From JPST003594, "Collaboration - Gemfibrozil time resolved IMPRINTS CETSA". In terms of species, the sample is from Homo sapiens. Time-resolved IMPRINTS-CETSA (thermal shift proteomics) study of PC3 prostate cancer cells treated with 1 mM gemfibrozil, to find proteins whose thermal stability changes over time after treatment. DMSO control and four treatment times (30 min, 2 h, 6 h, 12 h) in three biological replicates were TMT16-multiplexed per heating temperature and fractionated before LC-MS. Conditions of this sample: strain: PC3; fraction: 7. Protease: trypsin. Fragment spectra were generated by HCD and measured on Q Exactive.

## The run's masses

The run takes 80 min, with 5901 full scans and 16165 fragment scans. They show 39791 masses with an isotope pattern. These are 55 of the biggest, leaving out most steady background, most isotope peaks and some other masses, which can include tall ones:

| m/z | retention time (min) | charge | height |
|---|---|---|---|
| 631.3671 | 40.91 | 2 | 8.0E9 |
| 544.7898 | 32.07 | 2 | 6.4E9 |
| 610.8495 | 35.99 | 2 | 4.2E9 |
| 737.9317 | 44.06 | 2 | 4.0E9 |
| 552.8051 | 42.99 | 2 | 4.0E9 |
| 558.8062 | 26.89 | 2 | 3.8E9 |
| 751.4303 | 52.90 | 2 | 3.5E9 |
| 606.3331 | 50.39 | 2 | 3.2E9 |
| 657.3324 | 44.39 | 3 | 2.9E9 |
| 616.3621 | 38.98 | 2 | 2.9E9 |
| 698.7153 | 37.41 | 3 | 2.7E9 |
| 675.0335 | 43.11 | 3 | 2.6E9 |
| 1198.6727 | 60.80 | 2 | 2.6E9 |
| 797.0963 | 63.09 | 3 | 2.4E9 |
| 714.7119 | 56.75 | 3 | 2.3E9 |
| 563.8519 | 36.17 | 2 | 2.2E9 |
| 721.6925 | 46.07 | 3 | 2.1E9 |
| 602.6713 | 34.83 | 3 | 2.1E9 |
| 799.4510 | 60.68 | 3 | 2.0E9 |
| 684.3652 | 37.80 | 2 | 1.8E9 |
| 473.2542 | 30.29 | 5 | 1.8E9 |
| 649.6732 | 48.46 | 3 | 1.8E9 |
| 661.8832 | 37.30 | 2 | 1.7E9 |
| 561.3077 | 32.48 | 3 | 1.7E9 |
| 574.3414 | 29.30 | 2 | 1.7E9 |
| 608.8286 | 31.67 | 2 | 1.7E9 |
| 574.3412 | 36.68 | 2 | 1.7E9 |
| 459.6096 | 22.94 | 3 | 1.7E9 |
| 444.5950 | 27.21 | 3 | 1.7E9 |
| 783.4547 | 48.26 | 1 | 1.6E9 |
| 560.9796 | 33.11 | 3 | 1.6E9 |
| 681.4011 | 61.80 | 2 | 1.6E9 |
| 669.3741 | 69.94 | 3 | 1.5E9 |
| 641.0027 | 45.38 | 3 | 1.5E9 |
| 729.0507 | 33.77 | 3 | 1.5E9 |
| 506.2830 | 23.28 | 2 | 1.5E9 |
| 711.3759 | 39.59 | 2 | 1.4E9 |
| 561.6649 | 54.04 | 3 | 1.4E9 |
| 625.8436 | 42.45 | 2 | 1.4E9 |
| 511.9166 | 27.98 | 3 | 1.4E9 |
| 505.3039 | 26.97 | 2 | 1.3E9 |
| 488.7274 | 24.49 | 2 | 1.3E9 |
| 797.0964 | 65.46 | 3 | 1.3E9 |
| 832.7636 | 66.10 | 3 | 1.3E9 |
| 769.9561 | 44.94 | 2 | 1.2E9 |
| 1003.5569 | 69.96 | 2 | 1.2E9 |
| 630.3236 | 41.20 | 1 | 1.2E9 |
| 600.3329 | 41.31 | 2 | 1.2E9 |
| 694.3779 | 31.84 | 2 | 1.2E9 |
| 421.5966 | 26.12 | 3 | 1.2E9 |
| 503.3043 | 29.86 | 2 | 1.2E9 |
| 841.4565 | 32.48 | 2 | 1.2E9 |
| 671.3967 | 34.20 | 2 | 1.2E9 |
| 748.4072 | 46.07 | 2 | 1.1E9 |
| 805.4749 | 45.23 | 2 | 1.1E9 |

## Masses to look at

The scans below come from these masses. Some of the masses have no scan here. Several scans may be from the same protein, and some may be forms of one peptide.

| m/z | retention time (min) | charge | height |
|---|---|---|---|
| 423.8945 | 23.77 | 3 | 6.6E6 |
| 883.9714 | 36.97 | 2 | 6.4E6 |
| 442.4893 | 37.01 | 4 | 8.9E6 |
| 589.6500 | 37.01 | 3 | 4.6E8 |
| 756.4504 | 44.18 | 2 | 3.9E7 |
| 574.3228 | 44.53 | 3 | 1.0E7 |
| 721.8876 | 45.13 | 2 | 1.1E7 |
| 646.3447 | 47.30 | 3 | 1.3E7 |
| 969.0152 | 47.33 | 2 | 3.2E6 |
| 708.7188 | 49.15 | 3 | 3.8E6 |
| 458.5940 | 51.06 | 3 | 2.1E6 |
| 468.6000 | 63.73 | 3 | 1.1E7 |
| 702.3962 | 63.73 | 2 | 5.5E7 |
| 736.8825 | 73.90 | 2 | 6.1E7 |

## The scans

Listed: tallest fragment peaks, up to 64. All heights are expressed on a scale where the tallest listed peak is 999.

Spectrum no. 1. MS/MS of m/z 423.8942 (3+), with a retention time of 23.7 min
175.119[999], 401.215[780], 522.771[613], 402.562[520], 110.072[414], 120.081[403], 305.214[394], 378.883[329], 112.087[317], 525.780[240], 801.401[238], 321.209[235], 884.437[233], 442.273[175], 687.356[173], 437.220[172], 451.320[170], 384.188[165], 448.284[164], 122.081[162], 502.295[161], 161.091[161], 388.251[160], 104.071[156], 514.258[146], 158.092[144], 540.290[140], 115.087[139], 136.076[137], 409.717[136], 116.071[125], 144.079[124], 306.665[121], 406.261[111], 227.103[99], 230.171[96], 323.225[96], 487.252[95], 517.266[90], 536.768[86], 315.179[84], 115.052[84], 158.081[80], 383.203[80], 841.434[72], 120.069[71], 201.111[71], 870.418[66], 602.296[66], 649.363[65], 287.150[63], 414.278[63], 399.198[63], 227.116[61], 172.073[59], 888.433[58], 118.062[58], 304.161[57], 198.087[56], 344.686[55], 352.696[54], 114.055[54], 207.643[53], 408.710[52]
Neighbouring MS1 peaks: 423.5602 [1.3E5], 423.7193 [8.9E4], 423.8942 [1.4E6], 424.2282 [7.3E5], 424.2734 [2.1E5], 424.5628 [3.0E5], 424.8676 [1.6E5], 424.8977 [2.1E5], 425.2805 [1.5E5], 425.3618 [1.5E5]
Peptide call: [TMTpro]-M[Oxidation]NFRPER [very strong]
What each peak is: 175.119: y1, 304.161: y2, 401.215: y3, 201.111: y3++, 352.696: y5++, 409.717: y6++, 158.092: y1-NH3, 383.203: y3-H2O, 384.188: y3-NH3, 540.290: y4-NH3, 687.356: y5-NH3, 801.401: y6-NH3, 502.295: b2-CH4SO, 649.363: b3-CH4SO, 402.562: parent-CH4SO+++, 112.087: immonium R-NH3, 120.081: immonium F, 305.214: whole tag

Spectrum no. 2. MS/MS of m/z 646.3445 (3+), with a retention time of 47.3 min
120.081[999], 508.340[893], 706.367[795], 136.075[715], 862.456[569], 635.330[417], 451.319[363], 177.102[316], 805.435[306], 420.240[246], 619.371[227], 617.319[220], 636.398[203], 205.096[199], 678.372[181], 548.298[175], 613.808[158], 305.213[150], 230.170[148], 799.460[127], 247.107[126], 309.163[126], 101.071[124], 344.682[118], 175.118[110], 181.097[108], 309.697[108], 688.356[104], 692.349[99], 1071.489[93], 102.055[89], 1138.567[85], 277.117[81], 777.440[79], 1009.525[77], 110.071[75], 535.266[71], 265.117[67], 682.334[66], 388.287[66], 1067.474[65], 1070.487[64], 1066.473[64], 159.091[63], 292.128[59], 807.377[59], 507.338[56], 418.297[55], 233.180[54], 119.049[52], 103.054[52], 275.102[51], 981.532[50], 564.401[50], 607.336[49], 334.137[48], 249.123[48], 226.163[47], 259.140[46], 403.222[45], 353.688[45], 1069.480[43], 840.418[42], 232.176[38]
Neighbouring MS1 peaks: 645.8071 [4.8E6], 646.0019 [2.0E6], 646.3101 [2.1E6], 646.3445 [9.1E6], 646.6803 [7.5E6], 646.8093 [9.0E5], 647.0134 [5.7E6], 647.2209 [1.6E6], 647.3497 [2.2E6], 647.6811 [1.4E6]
Peptide call: [TMTpro]-DQSAVGFEYQGK[TMTpro] [very strong]
What each peak is: 451.319: y1, 226.163: y1++, 508.340: y2, 636.398: y3, 799.460: y4, 420.240: b1, 548.298: b2, 635.330: b3, 706.367: b4, 805.435: b5, 862.456: b6, 1009.525: b7, 1138.567: b8, 619.371: y3-NH3, 617.319: b3-H2O, 688.356: b4-H2O, 607.336: a3, 678.372: a4, 777.440: a5, 981.532: a7, 177.102: int(GF-CO), 205.096: int(GF), 249.123: int(FE-CO), 277.117: int(FE), 292.128: int(YQ), 334.137: int(GFE), 101.071: immonium Q, 102.055: immonium E, 120.081: immonium F, 136.075: immonium Y, 305.213: whole tag

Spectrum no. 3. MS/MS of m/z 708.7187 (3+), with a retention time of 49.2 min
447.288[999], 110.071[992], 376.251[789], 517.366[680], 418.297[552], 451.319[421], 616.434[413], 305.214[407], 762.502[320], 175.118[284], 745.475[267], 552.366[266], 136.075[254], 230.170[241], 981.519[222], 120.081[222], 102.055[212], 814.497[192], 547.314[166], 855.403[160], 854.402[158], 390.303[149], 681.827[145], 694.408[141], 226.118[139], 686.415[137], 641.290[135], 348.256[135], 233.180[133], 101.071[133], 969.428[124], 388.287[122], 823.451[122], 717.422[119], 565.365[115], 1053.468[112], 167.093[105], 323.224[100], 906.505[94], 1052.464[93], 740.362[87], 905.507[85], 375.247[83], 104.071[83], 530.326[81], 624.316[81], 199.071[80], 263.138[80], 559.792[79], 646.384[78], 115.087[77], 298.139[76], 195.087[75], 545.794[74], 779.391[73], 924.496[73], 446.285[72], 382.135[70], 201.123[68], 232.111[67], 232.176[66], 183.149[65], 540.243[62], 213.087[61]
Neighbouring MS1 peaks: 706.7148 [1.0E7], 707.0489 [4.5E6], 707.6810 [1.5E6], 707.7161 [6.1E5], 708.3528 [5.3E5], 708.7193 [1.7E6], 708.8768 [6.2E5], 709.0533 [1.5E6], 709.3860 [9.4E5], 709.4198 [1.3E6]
Peptide call: [TMTpro]-LFEETGHEDPITK[TMTpro] [very strong]
What each peak is: 451.319: y1, 552.366: y2, 762.502: y4, 418.297: b1, 565.365: b2, 694.408: b3, 823.451: b4, 924.496: b5, 981.519: b6, 559.792: b7++, 624.316: b8++, 681.827: b9++, 745.475: y4-NH3, 390.303: a1, 382.135: int(HED), 102.055: immonium E, 110.071: immonium H, 120.081: immonium F, 305.214: whole tag

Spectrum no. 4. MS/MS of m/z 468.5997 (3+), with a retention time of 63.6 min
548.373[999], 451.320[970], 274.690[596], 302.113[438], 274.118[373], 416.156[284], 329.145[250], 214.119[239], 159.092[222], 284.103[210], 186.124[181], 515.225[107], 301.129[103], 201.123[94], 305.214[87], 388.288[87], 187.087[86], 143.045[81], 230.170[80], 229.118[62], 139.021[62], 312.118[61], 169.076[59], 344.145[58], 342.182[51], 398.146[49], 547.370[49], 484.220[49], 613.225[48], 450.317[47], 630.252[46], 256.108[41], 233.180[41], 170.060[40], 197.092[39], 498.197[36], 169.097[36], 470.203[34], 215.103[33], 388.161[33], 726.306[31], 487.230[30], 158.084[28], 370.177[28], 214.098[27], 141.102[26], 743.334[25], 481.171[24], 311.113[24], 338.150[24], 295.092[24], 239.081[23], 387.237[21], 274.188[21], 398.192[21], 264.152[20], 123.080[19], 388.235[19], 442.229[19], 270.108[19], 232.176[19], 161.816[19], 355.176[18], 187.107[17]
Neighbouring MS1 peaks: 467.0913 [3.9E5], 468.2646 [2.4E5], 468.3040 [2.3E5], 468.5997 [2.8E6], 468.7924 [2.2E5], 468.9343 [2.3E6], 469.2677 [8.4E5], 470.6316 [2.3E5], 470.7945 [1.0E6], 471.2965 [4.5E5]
Peptide call: DWNVDLIPK[TMTpro] [very strong]
What each peak is: 451.320: y1, 548.373: y2, 274.690: y2++, 302.113: b2, 416.156: b3, 515.225: b4, 630.252: b5, 743.334: b6, 284.103: b2-H2O, 398.146: b3-H2O, 498.197: b4-NH3, 613.225: b5-NH3, 726.306: b6-NH3, 274.118: a2, 388.161: a3, 487.230: a4, 186.124: int(NV-CO), 187.107: int(VD-CO), 201.123: int(DL-CO), 214.119: int(NV), 215.103: int(VD), 229.118: int(DL), 301.129: int(WN), 329.145: int(NVD), 442.229: int(NVDL), 159.092: immonium W, 305.214: whole tag

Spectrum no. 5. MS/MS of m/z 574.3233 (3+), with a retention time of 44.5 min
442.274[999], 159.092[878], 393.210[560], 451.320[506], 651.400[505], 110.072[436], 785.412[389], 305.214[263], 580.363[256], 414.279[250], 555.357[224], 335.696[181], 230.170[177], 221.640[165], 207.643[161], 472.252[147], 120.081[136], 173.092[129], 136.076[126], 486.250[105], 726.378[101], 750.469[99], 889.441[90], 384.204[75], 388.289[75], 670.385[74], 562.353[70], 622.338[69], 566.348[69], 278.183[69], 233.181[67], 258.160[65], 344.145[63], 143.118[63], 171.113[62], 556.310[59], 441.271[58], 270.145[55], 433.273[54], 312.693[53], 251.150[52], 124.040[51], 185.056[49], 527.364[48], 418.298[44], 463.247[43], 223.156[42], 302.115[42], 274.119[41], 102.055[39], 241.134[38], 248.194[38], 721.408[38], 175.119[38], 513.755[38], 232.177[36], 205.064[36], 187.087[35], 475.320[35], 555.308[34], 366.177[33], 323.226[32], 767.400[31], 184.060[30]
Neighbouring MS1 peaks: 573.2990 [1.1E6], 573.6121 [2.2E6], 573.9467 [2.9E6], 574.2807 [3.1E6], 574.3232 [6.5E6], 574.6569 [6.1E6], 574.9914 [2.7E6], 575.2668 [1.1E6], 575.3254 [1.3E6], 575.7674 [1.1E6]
Peptide call: [TMTpro]-HIN[Deamidated]DWVAEK[TMTpro] [very strong]
What each peak is: 451.320: y1, 580.363: y2, 651.400: y3, 750.469: y4, 442.274: b1, 221.640: b1++, 555.357: b2, 278.183: b2++, 670.385: b3, 335.696: b3++, 785.412: b4, 393.210: b4++, 486.250: b5++, 562.353: y2-H2O, 767.400: b4-H2O, 384.204: b4-H2O++, 414.279: a1, 527.364: a2, 143.118: int(VA-CO), 171.113: int(VA), 274.119: int(DW-CO), 302.115: int(DW), 344.145: int(IN[Deamidated]D), 102.055: immonium E, 110.072: immonium H, 159.092: immonium W, 305.214: whole tag

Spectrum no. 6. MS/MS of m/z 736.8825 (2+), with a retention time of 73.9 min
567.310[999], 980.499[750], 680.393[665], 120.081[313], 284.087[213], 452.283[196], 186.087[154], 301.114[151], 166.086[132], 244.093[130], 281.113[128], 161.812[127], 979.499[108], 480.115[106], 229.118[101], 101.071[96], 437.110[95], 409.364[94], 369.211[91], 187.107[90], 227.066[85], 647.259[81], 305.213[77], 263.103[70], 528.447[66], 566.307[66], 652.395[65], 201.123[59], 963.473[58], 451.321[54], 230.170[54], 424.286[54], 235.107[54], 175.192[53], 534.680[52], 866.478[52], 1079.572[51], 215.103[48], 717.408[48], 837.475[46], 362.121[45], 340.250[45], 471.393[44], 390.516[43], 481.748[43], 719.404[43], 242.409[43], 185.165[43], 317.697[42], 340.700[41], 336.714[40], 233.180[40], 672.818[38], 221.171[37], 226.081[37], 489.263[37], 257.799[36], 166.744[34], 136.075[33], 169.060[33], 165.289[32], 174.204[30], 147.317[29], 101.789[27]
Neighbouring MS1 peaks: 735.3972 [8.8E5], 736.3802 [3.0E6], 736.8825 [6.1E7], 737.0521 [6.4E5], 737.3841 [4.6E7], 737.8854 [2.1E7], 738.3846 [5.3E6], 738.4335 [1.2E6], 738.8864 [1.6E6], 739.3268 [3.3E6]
Peptide call: [TMTpro]-FDLGQDVIDF [very strong]
What each peak is: 166.086: y1, 281.113: y2, 452.283: b1, 567.310: b2, 680.393: b3, 980.499: b6, 1079.572: b7, 263.103: y2-H2O, 719.404: b4-H2O, 963.473: b6-NH3, 424.286: a1, 652.395: a3, 186.087: int(GQ), 187.107: int(DV-CO), 201.123: int(DL-CO), 215.103: int(DV), 229.118: int(DL), 244.093: int(QD), 301.114: int(GQD), 101.071: immonium Q, 120.081: immonium F, 305.213: whole tag

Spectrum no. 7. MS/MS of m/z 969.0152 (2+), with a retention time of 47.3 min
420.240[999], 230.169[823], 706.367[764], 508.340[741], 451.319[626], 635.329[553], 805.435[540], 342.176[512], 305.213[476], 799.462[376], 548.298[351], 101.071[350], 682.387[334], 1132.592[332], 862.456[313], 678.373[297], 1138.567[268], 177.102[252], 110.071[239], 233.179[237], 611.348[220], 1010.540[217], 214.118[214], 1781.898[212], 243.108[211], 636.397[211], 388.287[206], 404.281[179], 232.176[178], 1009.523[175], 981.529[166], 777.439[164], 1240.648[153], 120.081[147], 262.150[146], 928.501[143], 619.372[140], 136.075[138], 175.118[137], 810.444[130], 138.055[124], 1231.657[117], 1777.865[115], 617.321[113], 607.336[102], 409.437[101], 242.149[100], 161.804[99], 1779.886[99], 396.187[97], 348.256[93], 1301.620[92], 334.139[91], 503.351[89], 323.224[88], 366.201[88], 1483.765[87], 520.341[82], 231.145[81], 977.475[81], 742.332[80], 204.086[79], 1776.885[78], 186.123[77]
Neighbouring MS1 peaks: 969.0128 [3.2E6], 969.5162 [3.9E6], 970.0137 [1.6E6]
Same neutral mass as scan 2, at another charge and at about the same time. Shared peaks include scan 2's b5, b6, b7, b8, y1, y2, y3 and y4.
Peptide call: [TMTpro]-DQSAVGFEYQGK[TMTpro] [very strong]
What each peak is: 451.319: y1, 508.340: y2, 636.397: y3, 799.462: y4, 928.501: y5, 1132.592: y7, 1231.657: y8, 420.240: b1, 548.298: b2, 635.329: b3, 706.367: b4, 805.435: b5, 862.456: b6, 1009.523: b7, 1138.567: b8, 1301.620: b9, 619.372: y3-NH3, 617.321: b3-H2O, 607.336: a3, 678.373: a4, 777.439: a5, 981.529: a7, 334.139: int(GFE), 101.071: immonium Q, 120.081: immonium F, 136.075: immonium Y, 305.213: whole tag

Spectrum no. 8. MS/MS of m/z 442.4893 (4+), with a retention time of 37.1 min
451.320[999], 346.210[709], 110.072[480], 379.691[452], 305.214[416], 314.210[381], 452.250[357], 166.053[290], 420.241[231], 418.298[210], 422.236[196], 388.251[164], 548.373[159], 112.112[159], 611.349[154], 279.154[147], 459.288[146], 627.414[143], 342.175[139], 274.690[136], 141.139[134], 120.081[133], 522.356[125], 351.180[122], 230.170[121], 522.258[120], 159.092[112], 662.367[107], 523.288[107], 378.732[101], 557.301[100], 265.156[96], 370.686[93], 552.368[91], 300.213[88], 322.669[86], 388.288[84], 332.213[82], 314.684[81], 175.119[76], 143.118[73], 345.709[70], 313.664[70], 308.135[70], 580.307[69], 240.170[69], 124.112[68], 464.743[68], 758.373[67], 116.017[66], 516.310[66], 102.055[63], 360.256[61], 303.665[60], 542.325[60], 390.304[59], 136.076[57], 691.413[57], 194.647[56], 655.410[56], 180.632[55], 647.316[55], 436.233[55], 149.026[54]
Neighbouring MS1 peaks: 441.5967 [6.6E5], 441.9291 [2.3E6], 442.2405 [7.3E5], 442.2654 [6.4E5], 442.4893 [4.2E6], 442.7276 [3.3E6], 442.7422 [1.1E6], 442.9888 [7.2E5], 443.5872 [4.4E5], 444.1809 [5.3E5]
Peptide call: [TMTpro]-DHSGGIGDIC[Carbamidomethyl]K[TMTpro] [very strong]
What each peak is: 451.320: y1, 611.349: y2, 420.241: b1, 557.301: b2, 279.154: b2++, 322.669: b3++, 351.180: b4++, 758.373: b5, 379.691: b5++, 436.233: b6++, 464.743: b7++, 522.258: b8++, 313.664: b3-H2O++, 342.175: b4-H2O++, 370.686: b5-H2O++, 110.072: immonium H, 305.214: whole tag

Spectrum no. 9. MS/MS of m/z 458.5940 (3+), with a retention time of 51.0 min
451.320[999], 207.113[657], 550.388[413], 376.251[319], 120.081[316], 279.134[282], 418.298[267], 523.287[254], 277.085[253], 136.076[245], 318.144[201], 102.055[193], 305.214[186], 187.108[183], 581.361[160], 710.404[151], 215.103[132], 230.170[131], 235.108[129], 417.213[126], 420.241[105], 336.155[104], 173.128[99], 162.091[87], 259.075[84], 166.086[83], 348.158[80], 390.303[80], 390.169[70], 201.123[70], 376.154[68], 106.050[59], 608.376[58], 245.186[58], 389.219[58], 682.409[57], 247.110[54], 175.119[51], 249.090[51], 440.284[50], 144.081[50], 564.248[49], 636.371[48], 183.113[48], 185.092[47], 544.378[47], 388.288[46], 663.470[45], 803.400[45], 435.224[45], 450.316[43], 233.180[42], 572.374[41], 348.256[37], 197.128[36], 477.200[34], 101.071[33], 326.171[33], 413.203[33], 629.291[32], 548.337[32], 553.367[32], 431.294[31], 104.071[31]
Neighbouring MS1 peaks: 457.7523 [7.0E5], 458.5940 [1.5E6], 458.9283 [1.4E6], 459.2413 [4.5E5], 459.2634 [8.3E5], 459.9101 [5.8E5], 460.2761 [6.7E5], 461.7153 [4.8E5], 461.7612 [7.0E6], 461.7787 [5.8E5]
Peptide call: SFTVM[Oxidation]ELVK[TMTpro] [very strong]
What each peak is: 451.320: y1, 550.388: y2, 663.470: y3, 235.108: b2, 336.155: b3, 435.224: b4, 318.144: b3-H2O, 417.213: b4-H2O, 564.248: b5-H2O, 207.113: a2, 348.158: int(TVM[Oxidation]), 376.154: int(VM[Oxidation]E), 390.169: int(M[Oxidation]EL), 477.200: int(TVM[Oxidation]E), 102.055: immonium E, 120.081: immonium F, 305.214: whole tag

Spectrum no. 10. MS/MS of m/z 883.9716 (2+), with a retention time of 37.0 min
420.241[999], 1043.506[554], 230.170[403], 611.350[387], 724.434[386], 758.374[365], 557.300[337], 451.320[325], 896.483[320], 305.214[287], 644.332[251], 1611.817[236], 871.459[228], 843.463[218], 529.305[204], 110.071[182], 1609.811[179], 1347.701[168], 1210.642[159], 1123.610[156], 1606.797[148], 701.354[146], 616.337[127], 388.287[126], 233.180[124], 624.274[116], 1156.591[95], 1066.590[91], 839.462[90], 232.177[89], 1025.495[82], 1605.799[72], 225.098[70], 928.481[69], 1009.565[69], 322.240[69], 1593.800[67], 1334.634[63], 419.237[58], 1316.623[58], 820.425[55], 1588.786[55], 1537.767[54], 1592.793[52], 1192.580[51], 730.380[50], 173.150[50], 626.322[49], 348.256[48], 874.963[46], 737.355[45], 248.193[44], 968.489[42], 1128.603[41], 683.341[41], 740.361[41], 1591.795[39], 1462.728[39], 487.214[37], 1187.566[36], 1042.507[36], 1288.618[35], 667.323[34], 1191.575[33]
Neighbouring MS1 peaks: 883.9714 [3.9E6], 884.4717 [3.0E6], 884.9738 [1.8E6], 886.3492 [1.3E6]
Same neutral mass as scan 8, in a different charge state and at about the same time. The peaks in common include that scan's b1, b2, b5, y1 and y2.
Peptide call: [TMTpro]-DHSGGIGDIC[Carbamidomethyl]K[TMTpro] [very strong]
What each peak is: 451.320: y1, 611.350: y2, 724.434: y3, 839.462: y4, 896.483: y5, 1009.565: y6, 1066.590: y7, 1123.610: y8, 1210.642: y9, 1347.701: y10, 420.241: b1, 557.300: b2, 644.332: b3, 701.354: b4, 758.374: b5, 871.459: b6, 928.481: b7, 1043.506: b8, 1156.591: b9, 1316.623: b10, 626.322: b3-H2O, 683.341: b4-H2O, 740.361: b5-H2O, 1025.495: b8-H2O, 529.305: a2, 616.337: a3, 730.380: a5, 843.463: a6, 1128.603: a9, 874.963: parent-H2O++, 225.098: int(HS), 110.071: immonium H, 305.214: whole tag

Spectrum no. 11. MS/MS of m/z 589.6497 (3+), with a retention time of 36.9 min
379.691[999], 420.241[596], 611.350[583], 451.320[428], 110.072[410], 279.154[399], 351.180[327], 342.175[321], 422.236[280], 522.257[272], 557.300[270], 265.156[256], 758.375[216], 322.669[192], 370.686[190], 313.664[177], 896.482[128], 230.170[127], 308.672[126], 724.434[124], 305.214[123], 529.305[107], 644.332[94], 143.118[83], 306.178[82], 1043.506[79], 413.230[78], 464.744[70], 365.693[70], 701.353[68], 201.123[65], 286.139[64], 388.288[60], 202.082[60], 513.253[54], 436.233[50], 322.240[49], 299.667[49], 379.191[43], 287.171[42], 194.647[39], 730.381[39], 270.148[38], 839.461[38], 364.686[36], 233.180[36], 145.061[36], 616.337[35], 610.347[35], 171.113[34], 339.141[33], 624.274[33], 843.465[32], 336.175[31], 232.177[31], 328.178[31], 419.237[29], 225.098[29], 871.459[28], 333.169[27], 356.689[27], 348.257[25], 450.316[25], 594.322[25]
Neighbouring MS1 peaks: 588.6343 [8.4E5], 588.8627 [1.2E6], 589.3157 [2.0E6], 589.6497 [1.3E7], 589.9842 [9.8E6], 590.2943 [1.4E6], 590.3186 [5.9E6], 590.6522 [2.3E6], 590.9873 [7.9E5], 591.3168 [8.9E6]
The same neutral mass as scan 8, at another charge and at about the same time. Shared peaks include that scan's b4++, b5, b5++, b6++, b7++, b8++, y1 and y2.
Peptide call: [TMTpro]-DHSGGIGDIC[Carbamidomethyl]K[TMTpro] [very strong]
What each peak is: 451.320: y1, 611.350: y2, 306.178: y2++, 724.434: y3, 839.461: y4, 896.482: y5, 420.241: b1, 557.300: b2, 279.154: b2++, 644.332: b3, 322.669: b3++, 701.353: b4, 351.180: b4++, 758.375: b5, 379.691: b5++, 871.459: b6, 436.233: b6++, 464.744: b7++, 1043.506: b8, 522.257: b8++, 594.322: y2-NH3, 270.148: b2-H2O++, 313.664: b3-H2O++, 342.175: b4-H2O++, 370.686: b5-H2O++, 513.253: b8-H2O++, 529.305: a2, 616.337: a3, 730.381: a5, 843.465: a6, 143.118: int(GI-CO), 145.061: int(SG), 171.113: int(GI), 202.082: int(SGG), 225.098: int(HS), 286.139: int(IGD), 339.141: int(HSGG), 110.072: immonium H, 305.214: whole tag

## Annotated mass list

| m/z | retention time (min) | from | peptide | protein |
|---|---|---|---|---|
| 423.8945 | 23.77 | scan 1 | [TMTpro]-M[Oxidation]NFRPER | PREPL |
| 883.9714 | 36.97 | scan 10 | [TMTpro]-DHSGGIGDIC[Carbamidomethyl]K[TMTpro] | LACTB2 |
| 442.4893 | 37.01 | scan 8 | [TMTpro]-DHSGGIGDIC[Carbamidomethyl]K[TMTpro] | LACTB2 |
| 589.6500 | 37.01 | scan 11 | [TMTpro]-DHSGGIGDIC[Carbamidomethyl]K[TMTpro] | LACTB2 |
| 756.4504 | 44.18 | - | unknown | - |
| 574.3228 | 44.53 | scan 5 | [TMTpro]-HIN[Deamidated]DWVAEK[TMTpro] | SERPINB8 |
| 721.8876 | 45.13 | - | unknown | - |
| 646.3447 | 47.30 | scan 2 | [TMTpro]-DQSAVGFEYQGK[TMTpro] | CTTN |
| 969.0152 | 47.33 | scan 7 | [TMTpro]-DQSAVGFEYQGK[TMTpro] | CTTN |
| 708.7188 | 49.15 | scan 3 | [TMTpro]-LFEETGHEDPITK[TMTpro] | PREPL |
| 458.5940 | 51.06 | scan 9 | SFTVM[Oxidation]ELVK[TMTpro] | LACTB2 |
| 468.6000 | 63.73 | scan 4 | DWNVDLIPK[TMTpro] | GDI1 (or a close relative) |
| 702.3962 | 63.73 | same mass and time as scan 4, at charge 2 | DWNVDLIPK[TMTpro] | GDI1 (or a close relative) |
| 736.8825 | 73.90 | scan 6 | [TMTpro]-FDLGQDVIDF | GDI1 (or a close relative) |

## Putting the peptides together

- Scans 1 and 3: 2 peptides of Prolyl endopeptidase-like (PREPL, Q4J6C6). These scans cover residues 427-439 and 488-494 of its 727 residues.
- Scans 4 and 6: 2 peptides of Rab GDP dissociation inhibitor alpha (GDI1, P31150). These scans cover residues 71-79 and 175-184 of its 447 residues. Each could also come from a close relative.
- Scans 8, 9, 10 and 11: 2 peptides of Endoribonuclease LACTB2 (LACTB2, Q53H82). These scans cover residues 81-91 and 235-243 of its 288 residues.